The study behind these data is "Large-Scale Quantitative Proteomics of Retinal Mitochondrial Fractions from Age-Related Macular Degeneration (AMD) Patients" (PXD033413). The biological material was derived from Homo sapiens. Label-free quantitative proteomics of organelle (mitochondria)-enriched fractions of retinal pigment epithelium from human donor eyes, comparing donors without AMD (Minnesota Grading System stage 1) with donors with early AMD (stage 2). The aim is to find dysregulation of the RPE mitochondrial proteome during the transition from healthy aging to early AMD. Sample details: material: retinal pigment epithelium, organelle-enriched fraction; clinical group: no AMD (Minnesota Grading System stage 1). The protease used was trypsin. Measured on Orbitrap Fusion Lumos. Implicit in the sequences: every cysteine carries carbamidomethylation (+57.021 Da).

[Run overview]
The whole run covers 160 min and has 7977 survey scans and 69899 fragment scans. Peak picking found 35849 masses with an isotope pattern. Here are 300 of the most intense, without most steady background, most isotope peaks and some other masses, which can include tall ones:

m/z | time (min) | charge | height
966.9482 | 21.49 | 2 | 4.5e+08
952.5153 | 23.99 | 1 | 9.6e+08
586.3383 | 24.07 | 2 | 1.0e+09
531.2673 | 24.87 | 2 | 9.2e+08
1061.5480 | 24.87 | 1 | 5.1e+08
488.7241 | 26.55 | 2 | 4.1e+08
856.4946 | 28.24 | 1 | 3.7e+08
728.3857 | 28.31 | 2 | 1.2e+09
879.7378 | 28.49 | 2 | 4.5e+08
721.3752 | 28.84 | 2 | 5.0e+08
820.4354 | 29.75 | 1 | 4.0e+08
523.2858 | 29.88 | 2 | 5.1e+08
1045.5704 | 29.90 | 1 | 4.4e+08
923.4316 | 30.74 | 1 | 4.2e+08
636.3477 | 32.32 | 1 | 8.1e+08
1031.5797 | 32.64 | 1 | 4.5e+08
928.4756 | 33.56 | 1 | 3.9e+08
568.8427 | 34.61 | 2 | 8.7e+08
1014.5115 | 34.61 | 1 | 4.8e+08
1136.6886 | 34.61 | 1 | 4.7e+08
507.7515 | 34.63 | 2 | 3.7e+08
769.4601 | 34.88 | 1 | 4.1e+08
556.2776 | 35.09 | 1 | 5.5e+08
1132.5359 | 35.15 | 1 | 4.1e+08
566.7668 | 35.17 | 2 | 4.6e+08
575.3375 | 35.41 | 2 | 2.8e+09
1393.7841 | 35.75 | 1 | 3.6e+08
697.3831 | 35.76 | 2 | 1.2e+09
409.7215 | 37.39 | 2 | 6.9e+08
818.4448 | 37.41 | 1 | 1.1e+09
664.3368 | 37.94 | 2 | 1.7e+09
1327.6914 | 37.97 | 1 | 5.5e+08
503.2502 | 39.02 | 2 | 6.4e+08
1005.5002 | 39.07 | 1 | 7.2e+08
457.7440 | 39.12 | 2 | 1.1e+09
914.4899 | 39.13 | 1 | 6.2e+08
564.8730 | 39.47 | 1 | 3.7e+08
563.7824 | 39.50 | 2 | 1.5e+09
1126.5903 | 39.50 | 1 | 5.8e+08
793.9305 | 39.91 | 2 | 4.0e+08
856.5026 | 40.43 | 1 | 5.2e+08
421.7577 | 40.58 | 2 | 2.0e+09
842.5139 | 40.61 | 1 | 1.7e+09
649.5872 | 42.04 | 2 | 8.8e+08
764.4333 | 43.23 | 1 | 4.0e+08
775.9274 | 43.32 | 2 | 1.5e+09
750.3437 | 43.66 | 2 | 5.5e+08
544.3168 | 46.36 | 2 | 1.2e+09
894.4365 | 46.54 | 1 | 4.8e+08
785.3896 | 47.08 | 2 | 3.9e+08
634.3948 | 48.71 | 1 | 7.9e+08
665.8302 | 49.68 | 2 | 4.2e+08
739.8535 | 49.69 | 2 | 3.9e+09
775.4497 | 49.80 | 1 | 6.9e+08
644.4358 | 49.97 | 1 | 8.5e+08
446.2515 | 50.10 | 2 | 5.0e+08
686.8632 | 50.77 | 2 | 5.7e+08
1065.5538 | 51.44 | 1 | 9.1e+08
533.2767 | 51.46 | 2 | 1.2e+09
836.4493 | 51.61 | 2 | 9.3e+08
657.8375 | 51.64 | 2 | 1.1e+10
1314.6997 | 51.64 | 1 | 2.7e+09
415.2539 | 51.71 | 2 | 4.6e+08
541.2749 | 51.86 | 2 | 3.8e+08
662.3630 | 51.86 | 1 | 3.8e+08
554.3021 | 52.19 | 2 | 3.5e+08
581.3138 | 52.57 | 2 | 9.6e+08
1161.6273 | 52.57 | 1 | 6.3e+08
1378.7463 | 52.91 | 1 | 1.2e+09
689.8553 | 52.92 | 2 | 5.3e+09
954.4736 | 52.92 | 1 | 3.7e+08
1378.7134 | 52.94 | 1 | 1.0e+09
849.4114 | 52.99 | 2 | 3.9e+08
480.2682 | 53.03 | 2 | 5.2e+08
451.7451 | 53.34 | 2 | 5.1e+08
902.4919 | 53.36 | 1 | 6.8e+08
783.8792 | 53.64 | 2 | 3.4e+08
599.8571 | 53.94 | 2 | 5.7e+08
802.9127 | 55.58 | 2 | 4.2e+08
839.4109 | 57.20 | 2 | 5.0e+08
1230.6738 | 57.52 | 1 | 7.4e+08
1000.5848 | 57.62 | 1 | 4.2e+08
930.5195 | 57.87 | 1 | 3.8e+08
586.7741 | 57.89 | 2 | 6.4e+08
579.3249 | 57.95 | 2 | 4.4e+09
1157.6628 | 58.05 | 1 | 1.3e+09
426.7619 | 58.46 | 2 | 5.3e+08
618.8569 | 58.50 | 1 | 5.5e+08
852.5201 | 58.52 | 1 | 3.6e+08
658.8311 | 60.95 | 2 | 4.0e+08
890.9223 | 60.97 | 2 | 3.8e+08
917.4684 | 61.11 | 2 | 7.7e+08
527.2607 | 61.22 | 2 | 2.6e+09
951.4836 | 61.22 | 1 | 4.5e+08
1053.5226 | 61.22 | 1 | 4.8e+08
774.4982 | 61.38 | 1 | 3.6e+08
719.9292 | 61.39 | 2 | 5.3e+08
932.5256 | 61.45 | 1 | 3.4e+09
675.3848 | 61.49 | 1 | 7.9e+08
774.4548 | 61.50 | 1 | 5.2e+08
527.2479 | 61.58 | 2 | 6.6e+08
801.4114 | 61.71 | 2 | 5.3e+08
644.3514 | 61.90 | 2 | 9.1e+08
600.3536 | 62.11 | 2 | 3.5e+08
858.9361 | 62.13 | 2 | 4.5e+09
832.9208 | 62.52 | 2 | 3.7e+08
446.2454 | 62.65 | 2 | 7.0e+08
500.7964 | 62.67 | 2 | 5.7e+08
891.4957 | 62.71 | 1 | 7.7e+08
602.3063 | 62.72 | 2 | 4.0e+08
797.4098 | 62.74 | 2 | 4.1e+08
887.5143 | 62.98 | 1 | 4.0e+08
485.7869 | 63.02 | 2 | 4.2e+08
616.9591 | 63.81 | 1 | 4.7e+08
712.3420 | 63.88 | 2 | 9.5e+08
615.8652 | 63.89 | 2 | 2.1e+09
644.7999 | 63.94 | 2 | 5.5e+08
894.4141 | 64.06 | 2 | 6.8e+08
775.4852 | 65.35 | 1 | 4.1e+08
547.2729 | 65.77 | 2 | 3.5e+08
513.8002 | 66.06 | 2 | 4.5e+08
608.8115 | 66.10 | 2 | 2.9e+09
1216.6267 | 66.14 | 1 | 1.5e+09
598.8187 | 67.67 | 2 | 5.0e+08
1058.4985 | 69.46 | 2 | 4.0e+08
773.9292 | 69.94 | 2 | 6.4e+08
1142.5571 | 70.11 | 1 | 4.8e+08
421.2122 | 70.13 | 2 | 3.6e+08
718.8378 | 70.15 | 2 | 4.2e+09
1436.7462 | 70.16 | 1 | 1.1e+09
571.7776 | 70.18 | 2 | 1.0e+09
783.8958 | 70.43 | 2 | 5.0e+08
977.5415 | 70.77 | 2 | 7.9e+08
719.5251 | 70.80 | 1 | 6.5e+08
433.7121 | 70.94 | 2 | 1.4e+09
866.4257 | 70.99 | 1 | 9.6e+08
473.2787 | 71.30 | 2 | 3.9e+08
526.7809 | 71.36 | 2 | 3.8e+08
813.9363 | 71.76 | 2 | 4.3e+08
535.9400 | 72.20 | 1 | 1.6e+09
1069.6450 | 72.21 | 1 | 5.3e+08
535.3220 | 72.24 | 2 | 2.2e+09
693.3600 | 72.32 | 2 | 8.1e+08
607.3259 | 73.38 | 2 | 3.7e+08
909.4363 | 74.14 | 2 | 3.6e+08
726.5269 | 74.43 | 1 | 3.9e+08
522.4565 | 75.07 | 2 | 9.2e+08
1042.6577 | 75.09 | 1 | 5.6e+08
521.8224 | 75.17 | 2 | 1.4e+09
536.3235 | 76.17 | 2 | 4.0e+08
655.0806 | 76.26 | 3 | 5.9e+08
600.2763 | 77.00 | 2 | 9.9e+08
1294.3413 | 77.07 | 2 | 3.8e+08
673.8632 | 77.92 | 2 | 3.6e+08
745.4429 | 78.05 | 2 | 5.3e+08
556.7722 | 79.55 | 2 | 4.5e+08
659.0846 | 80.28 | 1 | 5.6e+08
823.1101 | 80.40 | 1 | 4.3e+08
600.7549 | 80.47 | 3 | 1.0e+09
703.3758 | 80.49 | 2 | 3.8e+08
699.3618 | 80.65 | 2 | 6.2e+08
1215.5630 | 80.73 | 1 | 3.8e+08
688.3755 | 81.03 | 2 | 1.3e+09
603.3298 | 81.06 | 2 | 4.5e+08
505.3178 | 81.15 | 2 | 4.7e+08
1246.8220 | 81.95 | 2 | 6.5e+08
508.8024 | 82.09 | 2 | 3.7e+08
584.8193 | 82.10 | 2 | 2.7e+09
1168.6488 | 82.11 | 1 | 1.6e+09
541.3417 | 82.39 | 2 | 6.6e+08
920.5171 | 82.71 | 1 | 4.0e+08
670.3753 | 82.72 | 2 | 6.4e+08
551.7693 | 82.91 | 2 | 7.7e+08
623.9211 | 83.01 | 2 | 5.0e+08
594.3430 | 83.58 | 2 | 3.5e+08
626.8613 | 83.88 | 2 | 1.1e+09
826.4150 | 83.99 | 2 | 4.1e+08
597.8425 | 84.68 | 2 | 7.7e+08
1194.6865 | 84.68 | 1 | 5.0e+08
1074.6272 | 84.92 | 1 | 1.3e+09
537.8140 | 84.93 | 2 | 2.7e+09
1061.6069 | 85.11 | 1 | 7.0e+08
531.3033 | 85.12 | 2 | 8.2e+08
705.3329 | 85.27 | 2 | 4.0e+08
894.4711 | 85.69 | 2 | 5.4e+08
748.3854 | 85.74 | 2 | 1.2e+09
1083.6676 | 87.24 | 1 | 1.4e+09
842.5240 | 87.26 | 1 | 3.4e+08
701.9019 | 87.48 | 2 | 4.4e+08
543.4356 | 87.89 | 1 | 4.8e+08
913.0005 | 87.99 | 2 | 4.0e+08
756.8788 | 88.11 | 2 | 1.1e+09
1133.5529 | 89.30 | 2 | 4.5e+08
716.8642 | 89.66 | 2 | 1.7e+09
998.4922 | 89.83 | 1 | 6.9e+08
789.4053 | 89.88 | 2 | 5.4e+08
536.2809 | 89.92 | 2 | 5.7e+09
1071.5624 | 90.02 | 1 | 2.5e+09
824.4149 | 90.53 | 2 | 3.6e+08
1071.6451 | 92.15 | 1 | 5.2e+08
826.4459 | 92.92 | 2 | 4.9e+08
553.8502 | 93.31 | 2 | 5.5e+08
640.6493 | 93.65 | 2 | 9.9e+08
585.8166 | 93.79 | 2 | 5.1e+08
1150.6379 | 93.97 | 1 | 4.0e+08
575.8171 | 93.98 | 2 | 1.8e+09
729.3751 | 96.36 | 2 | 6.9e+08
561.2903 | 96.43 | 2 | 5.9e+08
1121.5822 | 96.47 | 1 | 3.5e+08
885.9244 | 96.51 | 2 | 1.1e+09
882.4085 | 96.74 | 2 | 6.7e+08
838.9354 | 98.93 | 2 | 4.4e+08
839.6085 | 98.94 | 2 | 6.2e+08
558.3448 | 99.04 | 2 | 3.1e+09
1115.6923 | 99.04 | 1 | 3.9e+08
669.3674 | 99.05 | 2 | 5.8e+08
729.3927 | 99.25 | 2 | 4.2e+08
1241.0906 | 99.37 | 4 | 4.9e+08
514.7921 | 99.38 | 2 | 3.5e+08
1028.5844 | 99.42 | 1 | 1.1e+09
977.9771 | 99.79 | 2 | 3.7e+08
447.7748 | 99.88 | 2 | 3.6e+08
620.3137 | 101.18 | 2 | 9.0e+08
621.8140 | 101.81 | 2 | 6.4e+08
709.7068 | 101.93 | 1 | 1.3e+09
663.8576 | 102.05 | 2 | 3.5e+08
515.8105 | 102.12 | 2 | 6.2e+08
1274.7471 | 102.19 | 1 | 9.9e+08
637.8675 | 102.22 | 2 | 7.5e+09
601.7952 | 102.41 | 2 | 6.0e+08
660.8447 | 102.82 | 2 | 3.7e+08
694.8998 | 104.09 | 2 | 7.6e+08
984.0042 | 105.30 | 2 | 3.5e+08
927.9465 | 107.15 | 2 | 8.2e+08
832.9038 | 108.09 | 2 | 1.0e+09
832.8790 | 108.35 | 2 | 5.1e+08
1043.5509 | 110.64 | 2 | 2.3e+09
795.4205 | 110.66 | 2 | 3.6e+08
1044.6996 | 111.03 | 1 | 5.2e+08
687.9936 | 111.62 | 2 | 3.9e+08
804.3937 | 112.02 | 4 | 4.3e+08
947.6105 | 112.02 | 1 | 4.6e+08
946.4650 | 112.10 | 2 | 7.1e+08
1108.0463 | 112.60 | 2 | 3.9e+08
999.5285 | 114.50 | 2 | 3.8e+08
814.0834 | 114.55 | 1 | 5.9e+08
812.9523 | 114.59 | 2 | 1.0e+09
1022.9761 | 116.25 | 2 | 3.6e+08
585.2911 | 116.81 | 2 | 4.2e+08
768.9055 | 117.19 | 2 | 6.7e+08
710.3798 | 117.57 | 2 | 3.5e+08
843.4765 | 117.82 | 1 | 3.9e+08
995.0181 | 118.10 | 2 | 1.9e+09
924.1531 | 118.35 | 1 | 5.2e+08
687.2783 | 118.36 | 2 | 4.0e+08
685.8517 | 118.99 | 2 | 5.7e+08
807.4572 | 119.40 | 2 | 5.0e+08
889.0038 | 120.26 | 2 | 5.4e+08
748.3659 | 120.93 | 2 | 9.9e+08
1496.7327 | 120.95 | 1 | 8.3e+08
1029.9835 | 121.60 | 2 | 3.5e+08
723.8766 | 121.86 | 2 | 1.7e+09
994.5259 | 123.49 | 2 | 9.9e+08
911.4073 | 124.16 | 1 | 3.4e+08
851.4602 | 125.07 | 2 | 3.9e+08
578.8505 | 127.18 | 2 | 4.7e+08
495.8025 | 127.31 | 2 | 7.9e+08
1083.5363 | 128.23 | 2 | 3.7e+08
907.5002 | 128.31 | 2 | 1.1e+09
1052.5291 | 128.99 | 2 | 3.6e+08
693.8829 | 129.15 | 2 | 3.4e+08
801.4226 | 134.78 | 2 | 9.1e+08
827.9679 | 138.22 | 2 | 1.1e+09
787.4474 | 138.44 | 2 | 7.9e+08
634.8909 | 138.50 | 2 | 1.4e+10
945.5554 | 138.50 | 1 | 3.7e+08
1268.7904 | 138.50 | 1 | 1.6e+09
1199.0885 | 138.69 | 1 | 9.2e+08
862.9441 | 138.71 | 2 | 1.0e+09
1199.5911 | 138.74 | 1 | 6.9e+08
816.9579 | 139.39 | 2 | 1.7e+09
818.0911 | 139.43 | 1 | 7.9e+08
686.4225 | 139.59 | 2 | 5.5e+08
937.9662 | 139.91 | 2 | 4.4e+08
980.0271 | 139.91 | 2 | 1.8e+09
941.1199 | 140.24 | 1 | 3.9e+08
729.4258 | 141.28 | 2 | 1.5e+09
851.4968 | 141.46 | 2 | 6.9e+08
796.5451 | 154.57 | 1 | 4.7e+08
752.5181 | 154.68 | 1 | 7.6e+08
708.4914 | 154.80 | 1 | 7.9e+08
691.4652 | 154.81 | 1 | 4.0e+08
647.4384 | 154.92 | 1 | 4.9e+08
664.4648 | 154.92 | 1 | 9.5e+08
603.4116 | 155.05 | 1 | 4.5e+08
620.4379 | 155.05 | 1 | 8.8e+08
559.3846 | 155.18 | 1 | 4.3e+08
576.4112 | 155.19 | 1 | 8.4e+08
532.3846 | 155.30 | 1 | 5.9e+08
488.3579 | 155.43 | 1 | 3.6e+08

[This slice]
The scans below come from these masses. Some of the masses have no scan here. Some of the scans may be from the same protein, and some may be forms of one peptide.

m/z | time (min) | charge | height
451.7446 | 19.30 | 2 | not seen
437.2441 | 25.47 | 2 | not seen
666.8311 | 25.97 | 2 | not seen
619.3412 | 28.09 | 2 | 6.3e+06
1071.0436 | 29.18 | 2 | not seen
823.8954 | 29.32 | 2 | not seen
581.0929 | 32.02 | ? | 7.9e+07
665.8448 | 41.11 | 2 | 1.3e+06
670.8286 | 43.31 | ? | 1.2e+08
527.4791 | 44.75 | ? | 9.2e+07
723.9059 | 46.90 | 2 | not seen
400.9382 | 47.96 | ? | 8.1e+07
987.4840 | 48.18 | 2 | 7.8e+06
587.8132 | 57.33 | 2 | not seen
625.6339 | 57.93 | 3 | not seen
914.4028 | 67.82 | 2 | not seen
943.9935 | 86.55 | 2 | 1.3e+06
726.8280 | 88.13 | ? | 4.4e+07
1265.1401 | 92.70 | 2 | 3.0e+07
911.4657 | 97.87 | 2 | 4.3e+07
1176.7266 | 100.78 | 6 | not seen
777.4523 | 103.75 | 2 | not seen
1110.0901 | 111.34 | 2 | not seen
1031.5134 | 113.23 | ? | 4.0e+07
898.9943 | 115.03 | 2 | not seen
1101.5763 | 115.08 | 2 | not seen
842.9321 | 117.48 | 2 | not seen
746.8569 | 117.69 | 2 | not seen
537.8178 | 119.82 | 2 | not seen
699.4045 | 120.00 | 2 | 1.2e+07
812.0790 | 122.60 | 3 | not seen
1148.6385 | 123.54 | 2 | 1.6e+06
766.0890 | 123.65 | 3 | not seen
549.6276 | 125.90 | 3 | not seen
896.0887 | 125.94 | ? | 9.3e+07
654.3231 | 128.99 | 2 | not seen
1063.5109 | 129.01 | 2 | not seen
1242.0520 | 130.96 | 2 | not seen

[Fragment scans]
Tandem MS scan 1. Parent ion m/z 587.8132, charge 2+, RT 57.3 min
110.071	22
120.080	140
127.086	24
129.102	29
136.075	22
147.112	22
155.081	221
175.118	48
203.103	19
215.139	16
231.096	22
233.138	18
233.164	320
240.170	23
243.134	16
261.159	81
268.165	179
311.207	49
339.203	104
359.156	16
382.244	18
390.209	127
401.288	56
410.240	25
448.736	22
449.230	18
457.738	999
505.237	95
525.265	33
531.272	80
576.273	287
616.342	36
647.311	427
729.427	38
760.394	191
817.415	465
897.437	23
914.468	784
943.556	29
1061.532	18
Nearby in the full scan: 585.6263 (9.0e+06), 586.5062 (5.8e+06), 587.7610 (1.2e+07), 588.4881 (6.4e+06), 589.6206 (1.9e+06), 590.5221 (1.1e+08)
Best match: IFPGLAADQSR
Posterior probability: 0.99
Fragment annotation:
mz,ion
175.118,y1
390.209,y3
505.237,y4
576.273,y5
647.311,y6
760.394,y7
817.415,y8
914.468,y9
457.738,y9^2
1061.532,y10
531.272,y10^2
261.159,b2
897.437,y9-NH3
448.736,y9-H2O^2
233.164,a2
127.086,int PG-CO
155.081,int PG
268.165,int PGL
339.203,int PGLA
410.240,int PGLAA
525.265,int PGLAAD
120.080,immonium F

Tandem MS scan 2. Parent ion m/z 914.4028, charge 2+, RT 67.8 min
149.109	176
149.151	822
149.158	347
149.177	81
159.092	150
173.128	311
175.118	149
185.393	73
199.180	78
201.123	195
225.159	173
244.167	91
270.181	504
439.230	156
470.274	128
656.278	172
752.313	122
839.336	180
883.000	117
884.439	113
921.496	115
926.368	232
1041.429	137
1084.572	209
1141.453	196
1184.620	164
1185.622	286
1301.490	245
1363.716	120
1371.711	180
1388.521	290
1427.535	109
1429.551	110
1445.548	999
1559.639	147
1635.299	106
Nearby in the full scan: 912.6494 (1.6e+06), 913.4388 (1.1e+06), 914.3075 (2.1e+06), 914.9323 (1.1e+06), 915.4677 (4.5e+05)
Best match: VGLIGSCTNSSYED(-h2o)MGR
Posterior probability: 0.70
Next best: VGLIGSCTNSSYE(-h2o)DMGR (0.15)
Fragment annotation, taking the likeliest candidate:
mz,ion
175.118,y1
839.336,y7
926.368,y8
1141.453,y10
1301.490,y11
1388.521,y12
1445.548,y13
270.181,b3
1427.535,y13-H2O

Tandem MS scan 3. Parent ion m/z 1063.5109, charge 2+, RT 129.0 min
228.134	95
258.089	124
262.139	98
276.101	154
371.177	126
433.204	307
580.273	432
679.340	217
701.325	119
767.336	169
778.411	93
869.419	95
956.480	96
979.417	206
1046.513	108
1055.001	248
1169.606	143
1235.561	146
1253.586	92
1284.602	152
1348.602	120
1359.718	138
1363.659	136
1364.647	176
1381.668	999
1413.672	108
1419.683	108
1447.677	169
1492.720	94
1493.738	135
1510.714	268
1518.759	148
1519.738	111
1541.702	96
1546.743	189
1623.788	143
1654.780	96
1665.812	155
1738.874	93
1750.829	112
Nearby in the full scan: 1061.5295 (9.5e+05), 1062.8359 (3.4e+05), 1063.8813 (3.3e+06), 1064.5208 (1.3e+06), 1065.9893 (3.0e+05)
Best match: GMSLNLEPDNVGVVVFGNDK + a sodium ion in place of a proton (+21.982 Da) (site open)
Posterior probability: 0.90
Fragment annotation:
mz,ion
262.139,y2
433.204,y4
580.273,y5
679.340,y6
778.411,y7
1284.602,y12
1381.668,y13
1510.714,y14
1623.788,y15
869.419,y16^2
276.101,b3
979.417,b9
1348.602,b13
1447.677,b14
1546.743,b15
1750.829,b17
1363.659,y13-H2O
1364.647,y13-NH3
1492.720,y14-H2O
258.089,b3-H2O
371.177,b4-H2O
1419.683,a14
1518.759,a15
1055.001,p-NH3^2
228.134,int LN

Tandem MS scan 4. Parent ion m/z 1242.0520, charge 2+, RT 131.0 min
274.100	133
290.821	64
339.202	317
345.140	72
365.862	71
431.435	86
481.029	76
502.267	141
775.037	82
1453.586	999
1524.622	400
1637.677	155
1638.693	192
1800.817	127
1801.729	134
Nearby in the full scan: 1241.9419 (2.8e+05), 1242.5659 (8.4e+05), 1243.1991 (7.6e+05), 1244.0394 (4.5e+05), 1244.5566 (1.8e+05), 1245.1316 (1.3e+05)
Best match: SDAAPLQYLAPYSGCSMGEYFR
Posterior probability: 0.60
Fragment annotation:
mz,ion
1453.586,y12
1524.622,y13
274.100,b3
345.140,b4
339.202,int PLQ
502.267,int PLQY

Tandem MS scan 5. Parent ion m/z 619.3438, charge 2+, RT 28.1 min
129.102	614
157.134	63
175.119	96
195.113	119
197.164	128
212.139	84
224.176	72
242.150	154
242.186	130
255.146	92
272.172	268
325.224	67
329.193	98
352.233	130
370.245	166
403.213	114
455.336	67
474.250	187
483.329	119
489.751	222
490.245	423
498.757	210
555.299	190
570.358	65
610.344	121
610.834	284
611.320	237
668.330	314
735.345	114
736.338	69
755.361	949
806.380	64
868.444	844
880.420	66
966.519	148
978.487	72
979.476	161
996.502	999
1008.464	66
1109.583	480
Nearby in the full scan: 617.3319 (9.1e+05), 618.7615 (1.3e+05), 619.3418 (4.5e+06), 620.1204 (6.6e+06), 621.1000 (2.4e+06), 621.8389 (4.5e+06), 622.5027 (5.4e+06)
Best match: KLQLSGHAMPR
Posterior probability: 0.99
Fragment annotation:
mz,ion
175.119,y1
272.172,y2
403.213,y3
474.250,y4
668.330,y6
755.361,y7
868.444,y8
996.502,y9
498.757,y9^2
1109.583,y10
555.299,y10^2
242.186,b2
370.245,b3
483.329,b4
570.358,b5
966.519,b9
255.146,y2-NH3
978.487,y9-H2O
979.476,y9-NH3
489.751,y9-H2O^2
490.245,y9-NH3^2
224.176,b2-H2O
352.233,b3-H2O
455.336,a4
610.344,p-H2O^2
610.834,p-NH3^2
242.150,int LQ

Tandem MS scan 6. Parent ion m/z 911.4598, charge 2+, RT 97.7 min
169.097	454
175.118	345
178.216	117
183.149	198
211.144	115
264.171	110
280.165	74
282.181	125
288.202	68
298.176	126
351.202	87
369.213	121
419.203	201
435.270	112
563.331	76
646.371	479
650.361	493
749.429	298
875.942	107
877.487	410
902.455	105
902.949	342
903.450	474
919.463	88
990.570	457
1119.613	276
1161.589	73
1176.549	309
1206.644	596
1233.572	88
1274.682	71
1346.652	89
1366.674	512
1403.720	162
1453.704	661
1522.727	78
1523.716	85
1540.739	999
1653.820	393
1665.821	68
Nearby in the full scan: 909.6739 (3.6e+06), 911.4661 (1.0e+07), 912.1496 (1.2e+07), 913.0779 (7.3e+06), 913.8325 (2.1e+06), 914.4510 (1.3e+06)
Best match: APLSSCSELQVSQFIR
Posterior probability: 0.99
Fragment annotation:
mz,ion
175.118,y1
288.202,y2
435.270,y3
563.331,y4
650.361,y5
749.429,y6
877.487,y7
990.570,y8
1119.613,y9
1206.644,y10
1366.674,y11
1453.704,y12
1540.739,y13
1653.820,y14
875.942,y15^2
169.097,b2
282.181,b3
369.213,b4
1522.727,y13-H2O
1523.716,y13-NH3
264.171,b3-H2O
351.202,b4-H2O
902.455,p-H2O^2
902.949,p-NH3^2
183.149,int PL-CO
211.144,int PL
280.165,int PLS-H2O
298.176,int PLS
903.450,p-NH3^2 M+1

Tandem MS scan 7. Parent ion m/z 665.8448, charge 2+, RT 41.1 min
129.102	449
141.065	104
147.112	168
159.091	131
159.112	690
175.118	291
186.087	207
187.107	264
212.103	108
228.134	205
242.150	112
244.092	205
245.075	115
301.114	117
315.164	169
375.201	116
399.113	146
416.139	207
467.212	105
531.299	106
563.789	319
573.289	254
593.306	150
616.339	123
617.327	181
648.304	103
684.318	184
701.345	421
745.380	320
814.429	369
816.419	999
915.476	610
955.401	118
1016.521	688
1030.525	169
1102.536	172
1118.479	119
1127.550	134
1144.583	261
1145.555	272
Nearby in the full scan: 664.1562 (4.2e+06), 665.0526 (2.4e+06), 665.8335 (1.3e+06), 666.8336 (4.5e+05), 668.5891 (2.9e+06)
Best match: SVQTTLQTD(-h2o)EVK
Posterior probability: 0.55
Next best: SVQTTLQT(-h2o)DEVK (0.25); SVQTTLQTDE(-h2o)VK (0.10)
Fragment annotation, taking the likeliest candidate:
mz,ion
147.112,y1
573.289,y5
701.345,y6
814.429,y7
915.476,y8
1016.521,y9
1144.583,y10
187.107,b2
315.164,b3
129.102,y1-H2O
684.318,y6-NH3
1127.550,y10-NH3
563.789,y10-H2O^2
159.112,a2
228.134,int VQ
242.150,int LQ

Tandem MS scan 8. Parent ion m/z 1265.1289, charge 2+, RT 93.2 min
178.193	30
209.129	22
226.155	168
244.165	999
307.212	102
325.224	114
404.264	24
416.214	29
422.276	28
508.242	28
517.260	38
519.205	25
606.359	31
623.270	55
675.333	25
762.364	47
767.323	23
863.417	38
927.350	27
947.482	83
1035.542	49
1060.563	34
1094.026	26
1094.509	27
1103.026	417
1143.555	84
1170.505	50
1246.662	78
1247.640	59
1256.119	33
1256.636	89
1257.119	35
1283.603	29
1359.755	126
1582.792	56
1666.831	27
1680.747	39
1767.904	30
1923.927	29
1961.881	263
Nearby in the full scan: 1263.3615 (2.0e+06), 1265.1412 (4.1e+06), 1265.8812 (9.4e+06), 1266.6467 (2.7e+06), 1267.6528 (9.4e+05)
Best match: KPVPPSPEDLSVICFTSGTTGDPK
Posterior probability: 0.98
Fragment annotation:
mz,ion
244.165,y2
416.214,y4
517.260,y5
675.333,y7
762.364,y8
863.417,y9
1170.505,y11
1283.603,y12
1582.792,y15
1923.927,y18
1103.026,y21^2
226.155,b2
325.224,b3
422.276,b4
606.359,b6
947.482,b9
1060.563,b10
1246.662,b12
1359.755,b13
1666.831,b15
1767.904,b16
1143.555,b22^2
1094.026,y21-H2O^2
1094.509,y21-NH3^2
209.129,b2-NH3
307.212,b3-H2O
404.264,b4-H2O
1256.119,p-H2O^2
1256.636,p-NH3^2
508.242,int PPSPE
623.270,int PPSPED

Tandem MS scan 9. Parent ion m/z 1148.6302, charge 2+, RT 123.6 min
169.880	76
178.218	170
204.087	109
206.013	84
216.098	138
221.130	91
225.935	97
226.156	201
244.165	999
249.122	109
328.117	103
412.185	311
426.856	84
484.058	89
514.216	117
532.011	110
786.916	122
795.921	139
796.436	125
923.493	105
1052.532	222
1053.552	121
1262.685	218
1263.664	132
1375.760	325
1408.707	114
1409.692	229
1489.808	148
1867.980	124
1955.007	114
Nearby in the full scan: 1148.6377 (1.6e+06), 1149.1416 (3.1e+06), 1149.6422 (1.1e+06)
Best match: TFYIIEREPLINTYISVPK
Posterior probability: 0.99
Fragment annotation:
mz,ion
244.165,y2
249.122,b2
412.185,b3
923.493,b7
1052.532,b8
1262.685,b10
1375.760,b11
1489.808,b12
795.921,b13^2
226.156,y2-H2O
786.916,b13-H2O^2
221.130,a2
216.098,int NT

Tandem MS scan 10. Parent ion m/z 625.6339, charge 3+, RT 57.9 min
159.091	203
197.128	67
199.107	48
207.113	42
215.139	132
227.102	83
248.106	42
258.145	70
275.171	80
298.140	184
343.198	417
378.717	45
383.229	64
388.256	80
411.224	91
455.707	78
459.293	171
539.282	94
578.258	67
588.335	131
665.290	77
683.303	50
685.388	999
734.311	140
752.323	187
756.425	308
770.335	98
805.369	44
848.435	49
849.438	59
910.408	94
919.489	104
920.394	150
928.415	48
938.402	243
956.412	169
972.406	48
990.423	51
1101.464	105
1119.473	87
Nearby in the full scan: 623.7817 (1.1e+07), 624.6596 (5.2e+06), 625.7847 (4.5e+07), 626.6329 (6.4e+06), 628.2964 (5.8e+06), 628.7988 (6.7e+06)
Best match: ELESHSSWYAPEALQK
Posterior probability: 0.99
Fragment annotation:
mz,ion
275.171,y2
388.256,y3
459.293,y4
588.335,y5
685.388,y6
343.198,y6^2
756.425,y7
378.717,y7^2
919.489,y8
683.303,b6
770.335,b7
956.412,b8
1119.473,b9
258.145,y2-NH3
578.258,b5-H2O
665.290,b6-H2O
752.323,b7-H2O
938.402,b8-H2O
1101.464,b9-H2O
215.139,a2
928.415,a8
199.107,int PE-CO
227.102,int PE
298.140,int APE
411.224,int PEAL
539.282,int PEALQ
159.091,immonium W

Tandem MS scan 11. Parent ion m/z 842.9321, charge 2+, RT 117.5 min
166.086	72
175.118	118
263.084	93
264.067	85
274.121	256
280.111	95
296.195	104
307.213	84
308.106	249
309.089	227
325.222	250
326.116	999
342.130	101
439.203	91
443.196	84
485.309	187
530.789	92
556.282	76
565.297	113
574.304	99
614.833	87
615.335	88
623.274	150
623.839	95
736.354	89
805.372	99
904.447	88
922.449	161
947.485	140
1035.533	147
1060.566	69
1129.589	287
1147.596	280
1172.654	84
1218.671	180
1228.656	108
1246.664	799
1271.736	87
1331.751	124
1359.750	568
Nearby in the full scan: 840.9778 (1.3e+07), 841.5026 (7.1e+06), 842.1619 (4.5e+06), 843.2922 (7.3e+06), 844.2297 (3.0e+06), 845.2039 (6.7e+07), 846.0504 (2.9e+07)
Against scan 8, this peptide measures about 844.39 Da lighter. The peaks in common include that scan's b3, b9, b10, b12 and b13. Moved by the same mass: scan 8's y11 to 326.116 (y2 here), y12 to 439.203 (y3 here).
Best match: KPVPPSPEDLSVICF
Posterior probability: 0.99
Fragment annotation:
mz,ion
166.086,y1
326.116,y2
439.203,y3
325.222,b3
947.485,b9
1060.566,b10
530.789,b10^2
1147.596,b11
574.304,b11^2
1246.664,b12
623.839,b12^2
1359.750,b13
308.106,y2-H2O
307.213,b3-H2O
1129.589,b11-H2O
565.297,b11-H2O^2
1228.656,b12-H2O
614.833,b12-H2O^2
1218.671,a12
1331.751,a13
274.121,int IC
342.130,int PED
615.335,b12-H2O^2 M+1

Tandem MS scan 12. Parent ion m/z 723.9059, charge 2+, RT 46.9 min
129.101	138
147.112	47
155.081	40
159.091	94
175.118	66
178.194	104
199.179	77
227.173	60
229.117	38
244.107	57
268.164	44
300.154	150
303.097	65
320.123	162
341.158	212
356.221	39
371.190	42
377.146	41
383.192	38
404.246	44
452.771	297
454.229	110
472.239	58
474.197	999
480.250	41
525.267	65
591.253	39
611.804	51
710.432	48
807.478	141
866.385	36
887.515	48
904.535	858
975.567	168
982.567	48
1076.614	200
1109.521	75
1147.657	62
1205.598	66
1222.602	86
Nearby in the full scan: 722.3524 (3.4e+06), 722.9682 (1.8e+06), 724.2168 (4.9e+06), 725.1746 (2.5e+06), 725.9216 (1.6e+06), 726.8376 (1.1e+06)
Best match: ADLATAPPHVTVVR
Posterior probability: 0.99
Fragment annotation:
mz,ion
175.118,y1
710.432,y6
807.478,y7
404.246,y7^2
904.535,y8
452.771,y8^2
975.567,y9
1076.614,y10
1147.657,y11
300.154,b3
371.190,b4
472.239,b5
887.515,y8-NH3
454.229,b5-H2O
525.267,b6-H2O
229.117,int DL

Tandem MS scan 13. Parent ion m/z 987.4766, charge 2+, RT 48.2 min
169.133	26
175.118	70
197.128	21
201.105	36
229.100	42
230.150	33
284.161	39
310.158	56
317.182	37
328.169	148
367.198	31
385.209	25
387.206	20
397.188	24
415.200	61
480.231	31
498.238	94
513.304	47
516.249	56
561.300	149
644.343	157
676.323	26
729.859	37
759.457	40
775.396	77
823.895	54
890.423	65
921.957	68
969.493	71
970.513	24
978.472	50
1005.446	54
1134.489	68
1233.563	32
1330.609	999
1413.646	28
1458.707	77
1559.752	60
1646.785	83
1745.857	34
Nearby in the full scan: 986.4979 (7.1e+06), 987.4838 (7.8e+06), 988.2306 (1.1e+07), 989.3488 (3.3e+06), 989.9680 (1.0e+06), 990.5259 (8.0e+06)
Best match: MPVSTKPVEDDVDVASER
Posterior probability: 0.99
Fragment annotation:
mz,ion
175.118,y1
561.300,y5
676.323,y6
775.396,y7
890.423,y8
1005.446,y9
1134.489,y10
1233.563,y11
1330.609,y12
1458.707,y13
729.859,y13^2
1559.752,y14
1646.785,y15
823.895,y15^2
1745.857,y16
921.957,y17^2
229.100,b2
328.169,b3
415.200,b4
516.249,b5
644.343,b6
1413.646,b13
310.158,b3-H2O
397.188,b4-H2O
498.238,b5-H2O
201.105,a2
387.206,a4
978.472,p-H2O^2
169.133,int PV-CO
197.128,int PV
230.150,int TK
284.161,int PVS
317.182,int STK
385.209,int PVST
513.304,int PVSTK

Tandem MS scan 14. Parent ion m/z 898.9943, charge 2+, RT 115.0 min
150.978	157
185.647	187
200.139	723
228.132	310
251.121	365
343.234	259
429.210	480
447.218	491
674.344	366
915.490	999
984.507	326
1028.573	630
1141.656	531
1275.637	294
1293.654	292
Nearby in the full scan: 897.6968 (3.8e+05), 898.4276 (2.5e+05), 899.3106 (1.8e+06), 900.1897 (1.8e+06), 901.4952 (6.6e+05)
Best match: NISNNLLIGAINIENGK
Posterior probability: 0.90
Fragment annotation:
mz,ion
447.218,y4
674.344,y6
915.490,y9
1028.573,y10
1141.656,y11
228.132,b2
429.210,b4
200.139,a2

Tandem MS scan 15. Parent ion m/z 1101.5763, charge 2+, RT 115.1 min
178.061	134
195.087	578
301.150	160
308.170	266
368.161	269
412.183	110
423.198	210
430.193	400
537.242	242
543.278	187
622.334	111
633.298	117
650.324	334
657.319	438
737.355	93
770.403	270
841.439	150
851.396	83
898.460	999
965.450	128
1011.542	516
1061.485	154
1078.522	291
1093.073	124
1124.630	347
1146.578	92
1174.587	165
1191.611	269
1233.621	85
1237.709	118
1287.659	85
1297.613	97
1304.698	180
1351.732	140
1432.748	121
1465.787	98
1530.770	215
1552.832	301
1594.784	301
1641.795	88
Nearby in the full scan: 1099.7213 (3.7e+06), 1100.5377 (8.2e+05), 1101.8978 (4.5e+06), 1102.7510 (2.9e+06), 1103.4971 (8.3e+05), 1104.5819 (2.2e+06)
Best match: GHLDNISNNLLIGAINIEN(-nh3)GK
Posterior probability: 0.75
Fragment annotation:
mz,ion
301.150,y3
430.193,y4
543.278,y5
657.319,y6
770.403,y7
841.439,y8
898.460,y9
1011.542,y10
1124.630,y11
1237.709,y12
1465.787,y14
1552.832,y15
195.087,b2
308.170,b3
423.198,b4
537.242,b5
650.324,b6
737.355,b7
851.396,b8
965.450,b9
1078.522,b10
1191.611,b11
1304.698,b12
1432.748,b14
412.183,y4-H2O
633.298,b6-NH3
1061.485,b10-NH3
1174.587,b11-NH3
1287.659,b12-NH3
622.334,a6
1093.073,p-NH3^2

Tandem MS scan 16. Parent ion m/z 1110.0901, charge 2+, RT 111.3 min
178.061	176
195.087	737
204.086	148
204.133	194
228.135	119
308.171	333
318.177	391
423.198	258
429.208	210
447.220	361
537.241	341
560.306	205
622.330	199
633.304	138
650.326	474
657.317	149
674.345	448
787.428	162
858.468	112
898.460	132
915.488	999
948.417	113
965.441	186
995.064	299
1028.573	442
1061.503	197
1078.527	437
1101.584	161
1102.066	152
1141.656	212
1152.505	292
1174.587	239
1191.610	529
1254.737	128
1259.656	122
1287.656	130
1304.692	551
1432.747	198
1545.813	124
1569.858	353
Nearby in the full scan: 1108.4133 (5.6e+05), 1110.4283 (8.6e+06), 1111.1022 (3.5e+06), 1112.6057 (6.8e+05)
Relative to scan 14, the neutral mass is about 422.19 Da heavier. Recurring here: that scan's y4, y6, y9, y10 and y11. Shifted by that mass: that scan's b2 to 650.326 (b6 here).
Best match: GHLDNISNNLLIGAINIENGK
Posterior probability: 0.99
Fragment annotation:
mz,ion
204.133,y2
318.177,y3
447.220,y4
560.306,y5
674.345,y6
787.428,y7
858.468,y8
915.488,y9
1028.573,y10
1141.656,y11
1254.737,y12
1569.858,y15
195.087,b2
308.171,b3
423.198,b4
537.241,b5
650.326,b6
965.441,b9
1078.527,b10
1191.610,b11
1304.692,b12
1432.747,b14
429.208,y4-H2O
657.317,y6-NH3
898.460,y9-NH3
633.304,b6-NH3
948.417,b9-NH3
1061.503,b10-NH3
1174.587,b11-NH3
1287.656,b12-NH3
622.330,a6
1101.584,p-NH3^2
228.135,int NI

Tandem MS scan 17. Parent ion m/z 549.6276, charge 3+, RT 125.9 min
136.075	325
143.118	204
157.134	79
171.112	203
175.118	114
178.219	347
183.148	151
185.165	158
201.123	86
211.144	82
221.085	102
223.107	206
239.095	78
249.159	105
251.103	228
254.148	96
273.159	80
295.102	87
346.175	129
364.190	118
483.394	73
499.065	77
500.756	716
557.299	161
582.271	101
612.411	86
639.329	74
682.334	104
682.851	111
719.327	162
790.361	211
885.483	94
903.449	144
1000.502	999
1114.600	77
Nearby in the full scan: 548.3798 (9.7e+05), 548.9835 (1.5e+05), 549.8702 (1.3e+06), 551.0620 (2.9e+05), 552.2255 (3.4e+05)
Best match: VAISYLPLAHMFER
Posterior probability: 0.99
Fragment annotation:
mz,ion
175.118,y1
582.271,y4
719.327,y5
790.361,y6
903.449,y7
1000.502,y8
500.756,y8^2
557.299,y9^2
682.334,y11^2
171.112,b2
143.118,a2
183.148,int LP-CO
201.123,int IS
211.144,int LP
223.107,int SY-CO
251.103,int SY
136.075,immonium Y

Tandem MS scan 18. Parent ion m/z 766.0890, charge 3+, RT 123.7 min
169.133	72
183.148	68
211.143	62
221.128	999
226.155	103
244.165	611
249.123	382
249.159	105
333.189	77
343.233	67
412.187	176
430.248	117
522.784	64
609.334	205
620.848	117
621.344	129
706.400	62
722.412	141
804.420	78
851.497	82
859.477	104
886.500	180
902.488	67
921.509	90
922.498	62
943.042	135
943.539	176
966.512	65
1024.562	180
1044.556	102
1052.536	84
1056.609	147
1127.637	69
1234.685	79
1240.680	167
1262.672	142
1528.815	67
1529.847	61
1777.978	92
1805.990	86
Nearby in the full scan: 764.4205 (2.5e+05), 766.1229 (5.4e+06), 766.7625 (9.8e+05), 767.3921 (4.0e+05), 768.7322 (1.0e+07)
Same neutral mass as scan 9, in a different charge state and at about the same time. Shared peaks include that scan's b2, b3, b8, b10 and y2.
Best match: TFYIIEREPLINTYISVPK
Posterior probability: 0.99
Fragment annotation:
mz,ion
244.165,y2
343.233,y3
706.400,y6
921.509,y8
1529.847,y13
886.500,y15^2
943.042,y16^2
1024.562,y17^2
249.123,b2
412.187,b3
1052.536,b8
1262.672,b10
226.155,y2-H2O
221.128,a2
1234.685,a10
183.148,int PL-CO
211.143,int PL
943.539,y16^2 M+1

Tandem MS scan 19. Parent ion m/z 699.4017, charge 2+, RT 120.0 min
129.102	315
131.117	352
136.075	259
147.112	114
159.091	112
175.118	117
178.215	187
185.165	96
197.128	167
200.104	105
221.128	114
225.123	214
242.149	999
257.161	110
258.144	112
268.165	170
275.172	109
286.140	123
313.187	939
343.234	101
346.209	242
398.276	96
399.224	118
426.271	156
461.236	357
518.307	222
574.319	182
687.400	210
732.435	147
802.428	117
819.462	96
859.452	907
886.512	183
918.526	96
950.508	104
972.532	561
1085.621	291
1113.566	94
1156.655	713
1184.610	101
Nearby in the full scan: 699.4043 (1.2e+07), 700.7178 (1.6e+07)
Best match: LQALLGDLLDAQK
Posterior probability: 0.99
Fragment annotation:
mz,ion
147.112,y1
275.172,y2
346.209,y3
461.236,y4
574.319,y5
687.400,y6
802.428,y7
859.452,y8
972.532,y9
1085.621,y10
1156.655,y11
242.149,b2
313.187,b3
426.271,b4
129.102,y1-H2O
257.161,y2-H2O
258.144,y2-NH3
225.123,b2-NH3
398.276,a4
200.104,int QA
286.140,int LGD
399.224,int LLGD

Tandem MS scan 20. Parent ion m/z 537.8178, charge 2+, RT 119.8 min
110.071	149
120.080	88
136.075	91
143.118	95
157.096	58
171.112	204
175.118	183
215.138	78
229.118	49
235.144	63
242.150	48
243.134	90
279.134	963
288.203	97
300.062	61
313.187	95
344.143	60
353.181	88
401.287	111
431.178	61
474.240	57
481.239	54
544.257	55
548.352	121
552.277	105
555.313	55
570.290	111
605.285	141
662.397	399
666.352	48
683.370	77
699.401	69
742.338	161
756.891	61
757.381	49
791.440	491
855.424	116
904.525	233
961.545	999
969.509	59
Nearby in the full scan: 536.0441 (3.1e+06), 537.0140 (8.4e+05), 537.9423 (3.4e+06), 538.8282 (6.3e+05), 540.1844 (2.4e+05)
Best match: IGLENFLLR
Posterior probability: 0.99
Fragment annotation:
mz,ion
175.118,y1
288.203,y2
401.287,y3
548.352,y4
662.397,y5
791.440,y6
904.525,y7
961.545,y8
171.112,b2
143.118,a2
215.138,int LE-CO
243.134,int LE
120.080,immonium F

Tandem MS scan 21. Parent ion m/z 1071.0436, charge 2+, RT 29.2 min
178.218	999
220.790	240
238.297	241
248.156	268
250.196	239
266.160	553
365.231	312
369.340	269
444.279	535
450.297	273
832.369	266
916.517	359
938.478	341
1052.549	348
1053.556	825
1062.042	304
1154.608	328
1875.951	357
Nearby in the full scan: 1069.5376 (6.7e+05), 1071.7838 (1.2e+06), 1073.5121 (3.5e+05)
Best match: HKVYACEVTHQGLSSPVTK
Posterior probability: 0.90
Fragment annotation:
mz,ion
248.156,y2
444.279,y4
916.517,y9
1053.556,y10
1154.608,y11
1875.951,y17
938.478,y17^2
266.160,b2
365.231,b3
1062.042,p-H2O^2

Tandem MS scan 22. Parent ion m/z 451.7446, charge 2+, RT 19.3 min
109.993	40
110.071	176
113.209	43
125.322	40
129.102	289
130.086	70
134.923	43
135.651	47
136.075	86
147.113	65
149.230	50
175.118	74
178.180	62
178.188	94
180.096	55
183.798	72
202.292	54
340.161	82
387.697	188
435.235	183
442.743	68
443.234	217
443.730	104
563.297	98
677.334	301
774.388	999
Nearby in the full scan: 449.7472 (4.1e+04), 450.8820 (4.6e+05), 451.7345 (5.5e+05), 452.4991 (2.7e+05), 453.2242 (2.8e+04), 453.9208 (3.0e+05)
Best match: KPNQPYR
Posterior probability: 0.99
Fragment annotation:
mz,ion
175.118,y1
435.235,y3
563.297,y4
677.334,y5
774.388,y6
387.697,y6^2
442.743,p-H2O^2
443.234,p-NH3^2
340.161,int PNQ
136.075,immonium Y

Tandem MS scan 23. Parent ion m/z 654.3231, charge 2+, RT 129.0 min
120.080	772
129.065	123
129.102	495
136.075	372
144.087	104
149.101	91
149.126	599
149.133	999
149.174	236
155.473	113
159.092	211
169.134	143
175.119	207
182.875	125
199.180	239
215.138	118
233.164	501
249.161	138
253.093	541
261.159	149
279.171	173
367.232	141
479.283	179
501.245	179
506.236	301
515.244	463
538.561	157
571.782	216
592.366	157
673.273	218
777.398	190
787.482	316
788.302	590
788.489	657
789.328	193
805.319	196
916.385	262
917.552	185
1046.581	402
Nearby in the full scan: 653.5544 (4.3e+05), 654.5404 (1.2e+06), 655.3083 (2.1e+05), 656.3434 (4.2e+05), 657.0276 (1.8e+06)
Best match: HDSFWDKLIF
Posterior probability: 0.99
Fragment annotation:
mz,ion
279.171,y2
253.093,b2
673.273,b5
788.302,b6
916.385,b7
515.244,b8^2
571.782,b9^2
261.159,y2-H2O
506.236,b8-H2O^2
120.080,immonium F
159.092,immonium W

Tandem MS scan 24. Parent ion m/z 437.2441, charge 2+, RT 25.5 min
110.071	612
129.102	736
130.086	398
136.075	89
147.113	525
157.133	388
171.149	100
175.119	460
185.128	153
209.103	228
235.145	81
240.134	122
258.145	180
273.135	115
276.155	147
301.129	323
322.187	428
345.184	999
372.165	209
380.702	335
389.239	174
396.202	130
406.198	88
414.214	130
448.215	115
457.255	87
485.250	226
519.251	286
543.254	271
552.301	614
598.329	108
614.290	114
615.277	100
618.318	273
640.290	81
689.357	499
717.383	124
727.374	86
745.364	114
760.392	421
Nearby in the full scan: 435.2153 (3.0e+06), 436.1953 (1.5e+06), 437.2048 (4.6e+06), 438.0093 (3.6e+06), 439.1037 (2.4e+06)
Best match: LAHYLEK
Posterior probability: 0.99
Fragment annotation:
mz,ion
147.113,y1
276.155,y2
389.239,y3
552.301,y4
689.357,y5
345.184,y5^2
760.392,y6
380.702,y6^2
185.128,b2
322.187,b3
485.250,b4
598.329,b5
727.374,b6
129.102,y1-H2O
130.086,y1-NH3
258.145,y2-H2O
157.133,a2
457.255,a4
209.103,int AH
273.135,int HY-CO
301.129,int HY
372.165,int AHY
406.198,int YLE
414.214,int HYL
543.254,int HYLE
110.071,immonium H
136.075,immonium Y

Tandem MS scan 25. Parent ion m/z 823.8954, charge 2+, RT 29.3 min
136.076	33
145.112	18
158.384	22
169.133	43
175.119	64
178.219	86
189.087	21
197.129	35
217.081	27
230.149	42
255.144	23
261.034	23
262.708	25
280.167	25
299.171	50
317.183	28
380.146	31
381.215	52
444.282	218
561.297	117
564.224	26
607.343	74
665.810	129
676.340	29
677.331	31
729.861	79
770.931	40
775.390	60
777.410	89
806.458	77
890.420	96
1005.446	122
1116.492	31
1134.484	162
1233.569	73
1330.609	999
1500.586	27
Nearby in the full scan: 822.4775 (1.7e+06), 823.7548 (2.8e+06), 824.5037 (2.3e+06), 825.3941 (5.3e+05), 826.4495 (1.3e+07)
Compared with scan 13, the neutral mass is about 327.16 Da lighter. Recurring here: that scan's y5, y7, y8, y9, y10, y11, y12 and y13^2. Moved by the same mass: scan 13's b5 to 189.087 (b2 here), b6 to 317.183 (b3 here).
Best match: STKPVEDDVDVASER
Posterior probability: 0.99
Fragment annotation:
mz,ion
175.119,y1
561.297,y5
775.390,y7
890.420,y8
1005.446,y9
1134.484,y10
1233.569,y11
1330.609,y12
665.810,y12^2
729.861,y13^2
189.087,b2
317.183,b3
1116.492,y10-H2O
299.171,b3-H2O
169.133,int PV-CO
197.129,int PV
217.081,int SE
230.149,int TK

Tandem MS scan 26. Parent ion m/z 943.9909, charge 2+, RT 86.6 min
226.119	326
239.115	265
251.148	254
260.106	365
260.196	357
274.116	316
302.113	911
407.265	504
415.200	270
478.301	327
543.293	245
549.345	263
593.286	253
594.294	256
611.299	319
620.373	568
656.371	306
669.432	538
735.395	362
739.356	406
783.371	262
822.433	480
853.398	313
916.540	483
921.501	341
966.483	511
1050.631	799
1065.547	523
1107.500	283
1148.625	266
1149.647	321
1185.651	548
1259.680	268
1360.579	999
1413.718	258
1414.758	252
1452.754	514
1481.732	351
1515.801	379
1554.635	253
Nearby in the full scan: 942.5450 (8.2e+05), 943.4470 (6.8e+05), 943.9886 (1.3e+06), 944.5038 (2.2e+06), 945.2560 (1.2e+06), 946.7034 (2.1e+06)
Best match: GAMITHQNIVSN(deam)AAAFLK
Posterior probability: 0.98
Fragment annotation:
mz,ion
260.196,y2
407.265,y3
478.301,y4
549.345,y5
620.373,y6
735.395,y7
822.433,y8
921.501,y9
1148.625,y11
260.106,b3
611.299,b6
739.356,b7
853.398,b8
966.483,b9
1065.547,b10
1259.680,y12-NH3
593.286,b6-H2O
239.115,int TH

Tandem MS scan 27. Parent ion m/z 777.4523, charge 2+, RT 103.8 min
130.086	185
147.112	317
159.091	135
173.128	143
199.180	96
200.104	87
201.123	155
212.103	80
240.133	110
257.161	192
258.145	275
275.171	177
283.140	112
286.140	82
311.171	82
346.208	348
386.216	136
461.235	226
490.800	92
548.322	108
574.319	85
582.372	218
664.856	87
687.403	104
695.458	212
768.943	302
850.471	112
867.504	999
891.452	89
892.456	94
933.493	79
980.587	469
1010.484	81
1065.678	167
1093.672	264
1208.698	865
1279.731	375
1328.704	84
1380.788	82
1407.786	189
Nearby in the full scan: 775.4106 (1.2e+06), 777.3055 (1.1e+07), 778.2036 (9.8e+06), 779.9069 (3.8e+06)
Against scan 19, the neutral mass is about 156.10 Da heavier. Shared peaks include that scan's y1, y2, y3, y4, y5 and y6. Shifted by that mass: that scan's b4 to 582.372 (b5 here).
Best match: RLQALLGDLLDAQK
Posterior probability: 0.99
Fragment annotation:
mz,ion
147.112,y1
275.171,y2
346.208,y3
461.235,y4
574.319,y5
687.403,y6
582.372,b5
695.458,b6
867.504,b8
980.587,b9
490.800,b9^2
1093.672,b10
1208.698,b11
1279.731,b12
1407.786,b13
130.086,y1-NH3
257.161,y2-H2O
258.145,y2-NH3
850.471,b8-NH3
1065.678,a10
768.943,p-NH3^2
200.104,int QA
286.140,int LGD

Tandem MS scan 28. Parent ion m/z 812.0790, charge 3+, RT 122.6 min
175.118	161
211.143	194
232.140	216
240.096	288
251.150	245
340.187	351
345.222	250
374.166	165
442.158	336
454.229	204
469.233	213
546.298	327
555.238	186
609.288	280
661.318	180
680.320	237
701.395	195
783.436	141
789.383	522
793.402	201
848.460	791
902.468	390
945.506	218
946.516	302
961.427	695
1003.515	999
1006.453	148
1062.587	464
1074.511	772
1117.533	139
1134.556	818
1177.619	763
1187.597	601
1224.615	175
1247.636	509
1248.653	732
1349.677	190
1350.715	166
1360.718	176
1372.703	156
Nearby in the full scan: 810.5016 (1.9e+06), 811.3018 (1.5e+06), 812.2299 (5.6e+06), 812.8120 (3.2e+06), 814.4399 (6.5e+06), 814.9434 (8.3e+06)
Best match: (pyro)-QQSDLDKYIILMTLQDRNEK
Posterior probability: 0.99
Fragment annotation:
mz,ion
546.298,y4
661.318,y5
789.383,y6
902.468,y7
1003.515,y8
1134.556,y9
1247.636,y10
1360.718,y11
240.096,b2
442.158,b4
555.238,b5
961.427,b8
1074.511,b9
1187.597,b10
1117.533,y9-NH3

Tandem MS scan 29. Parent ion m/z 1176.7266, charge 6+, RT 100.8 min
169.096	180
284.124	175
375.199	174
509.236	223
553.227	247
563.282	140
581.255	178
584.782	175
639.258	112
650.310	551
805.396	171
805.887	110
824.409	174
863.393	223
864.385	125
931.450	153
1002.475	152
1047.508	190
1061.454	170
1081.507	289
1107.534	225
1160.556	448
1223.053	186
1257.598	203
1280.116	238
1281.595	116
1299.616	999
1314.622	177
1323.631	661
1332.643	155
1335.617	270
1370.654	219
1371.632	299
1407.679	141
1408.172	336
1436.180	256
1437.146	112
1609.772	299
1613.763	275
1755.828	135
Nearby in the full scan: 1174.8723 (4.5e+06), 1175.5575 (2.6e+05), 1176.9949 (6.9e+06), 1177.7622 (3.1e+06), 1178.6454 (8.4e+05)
Best match: none found

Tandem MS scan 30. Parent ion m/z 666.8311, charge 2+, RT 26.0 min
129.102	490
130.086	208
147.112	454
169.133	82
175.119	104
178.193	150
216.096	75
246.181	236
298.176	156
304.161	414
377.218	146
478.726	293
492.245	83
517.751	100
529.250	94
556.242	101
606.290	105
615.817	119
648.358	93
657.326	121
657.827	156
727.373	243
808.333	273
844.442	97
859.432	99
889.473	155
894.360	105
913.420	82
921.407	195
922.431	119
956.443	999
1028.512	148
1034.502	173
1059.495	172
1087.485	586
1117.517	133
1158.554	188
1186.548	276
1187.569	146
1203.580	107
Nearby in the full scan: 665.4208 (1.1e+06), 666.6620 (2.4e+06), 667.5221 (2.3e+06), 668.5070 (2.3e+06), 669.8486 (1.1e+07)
Best match: VLRGDADNDMVK
Posterior probability: 0.90
Fragment annotation:
mz,ion
147.112,y1
246.181,y2
377.218,y3
492.245,y4
606.290,y5
727.373,b7
956.443,b9
478.726,b9^2
1087.485,b10
1186.548,b11
129.102,y1-H2O
130.086,y1-NH3
1158.554,a11
657.827,p-H2O^2

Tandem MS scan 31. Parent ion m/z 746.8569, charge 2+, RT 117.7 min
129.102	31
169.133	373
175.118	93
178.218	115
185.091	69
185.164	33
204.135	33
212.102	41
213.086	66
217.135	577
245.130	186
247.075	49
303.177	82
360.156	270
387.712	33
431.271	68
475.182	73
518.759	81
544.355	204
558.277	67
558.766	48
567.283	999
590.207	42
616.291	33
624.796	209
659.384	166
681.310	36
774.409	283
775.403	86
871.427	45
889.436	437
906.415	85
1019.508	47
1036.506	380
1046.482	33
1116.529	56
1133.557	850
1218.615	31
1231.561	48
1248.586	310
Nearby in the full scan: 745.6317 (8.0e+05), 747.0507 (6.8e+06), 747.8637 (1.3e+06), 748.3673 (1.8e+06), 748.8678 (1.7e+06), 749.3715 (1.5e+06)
Best match: LMDPFDDDLKQR
Posterior probability: 0.99
Fragment annotation:
mz,ion
175.118,y1
303.177,y2
431.271,y3
544.355,y4
659.384,y5
774.409,y6
387.712,y6^2
889.436,y7
1036.506,y8
518.759,y8^2
1133.557,y9
567.283,y9^2
1248.586,y10
624.796,y10^2
245.130,b2
360.156,b3
871.427,y7-H2O
1116.529,y9-NH3
558.277,y9-H2O^2
558.766,y9-NH3^2
1231.561,y10-NH3
681.310,y11-H2O^2
217.135,a2
185.091,int DP-CO
213.086,int DP
247.075,int MD
475.182,int DPFD
590.207,int PFDDD

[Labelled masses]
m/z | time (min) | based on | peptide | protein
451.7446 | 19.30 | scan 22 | KPNQPYR | ACSL5
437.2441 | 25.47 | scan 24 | LAHYLEK | CRAT
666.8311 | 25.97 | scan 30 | VLRGDADNDMVK | ABCA2
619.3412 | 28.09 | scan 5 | KLQLSGHAMPR | STIM1
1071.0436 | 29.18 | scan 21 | HKVYACEVTHQGLSSPVTK | Immunoglobulin kappa light chain (P0DOX7) (or a close relative)
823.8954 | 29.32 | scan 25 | STKPVEDDVDVASER | ABCA2
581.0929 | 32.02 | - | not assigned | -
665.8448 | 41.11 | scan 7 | SVQTTLQTD(-h2o)EVK (site uncertain) | ERLIN2 (or a close relative)
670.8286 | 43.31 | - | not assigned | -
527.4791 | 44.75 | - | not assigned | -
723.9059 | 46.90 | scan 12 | ADLATAPPHVTVVR | LRRC47
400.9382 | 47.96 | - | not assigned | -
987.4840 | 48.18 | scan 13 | MPVSTKPVEDDVDVASER | ABCA2
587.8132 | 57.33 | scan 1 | IFPGLAADQSR | SNTB2
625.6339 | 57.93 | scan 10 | ELESHSSWYAPEALQK | STIM1
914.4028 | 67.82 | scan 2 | VGLIGSCTNSSYED(-h2o)MGR (site uncertain) | ACO2
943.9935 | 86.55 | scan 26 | GAMITHQNIVSN(deam)AAAFLK | ACSL5
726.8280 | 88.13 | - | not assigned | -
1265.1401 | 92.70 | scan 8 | KPVPPSPEDLSVICFTSGTTGDPK | ACSL5
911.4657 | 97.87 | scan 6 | APLSSCSELQVSQFIR | ABCA2
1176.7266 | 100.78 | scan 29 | not assigned | -
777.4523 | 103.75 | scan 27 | RLQALLGDLLDAQK | ABCA2
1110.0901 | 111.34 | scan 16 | GHLDNISNNLLIGAINIENGK | ACO2
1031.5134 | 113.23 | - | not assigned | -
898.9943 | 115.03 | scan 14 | NISNNLLIGAINIENGK | ACO2
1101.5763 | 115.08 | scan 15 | GHLDNISNNLLIGAINIEN(-nh3)GK (uncertain) | ACO2, if the peptide is right
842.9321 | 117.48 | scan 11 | KPVPPSPEDLSVICF | ACSL5
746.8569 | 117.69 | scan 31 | LMDPFDDDLKQR | ACSL5
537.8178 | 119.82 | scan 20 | IGLENFLLR | SNX4
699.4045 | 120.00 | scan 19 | LQALLGDLLDAQK | ABCA2
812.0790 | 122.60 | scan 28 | (pyro)-QQSDLDKYIILMTLQDRNEK | ME3
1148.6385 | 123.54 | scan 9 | TFYIIEREPLINTYISVPK | TRAPPC5
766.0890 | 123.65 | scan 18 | TFYIIEREPLINTYISVPK | TRAPPC5
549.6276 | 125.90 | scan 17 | VAISYLPLAHMFER | ACSL5
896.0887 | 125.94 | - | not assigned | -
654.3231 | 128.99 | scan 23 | HDSFWDKLIF | ACSL5
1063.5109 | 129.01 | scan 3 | GMSLNLEPDNVGVVVFGNDK plus a sodium ion in place of a proton (+21.982 Da), site not determined | ATP5F1A
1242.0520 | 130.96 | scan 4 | SDAAPLQYLAPYSGCSMGEYFR (uncertain) | ATP5F1A, if the peptide is right

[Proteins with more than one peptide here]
- Scans 2, 14 and 16: 3 peptides of Aconitate hydratase, mitochondrial (ACO2, Q99798). These scans cover residues 379-395 and 608-628 of its 780 residues. Scan 15 may belong here too.
- Scans 5 and 10: 2 peptides of Stromal interaction molecule 1 (STIM1, Q13586). These scans cover residues 156-166 and 334-349 of its 685 residues.
- Scans 6, 13, 19, 25, 27 and 30: 6 peptides of ATP-binding cassette sub-family A member 2 (ABCA2, Q9BZC7). These scans cover residues 318-331, 1243-1258, 2020-2037 and 2040-2051 of its 2435 residues.
- Scans 8, 11, 17, 22, 23, 26 and 31: 7 peptides of Long-chain-fatty-acid--CoA ligase 5 (ACSL5, Q9ULC5). These scans cover residues 98-104, 211-222, 246-287, 300-313 and 393-402 of its 683 residues.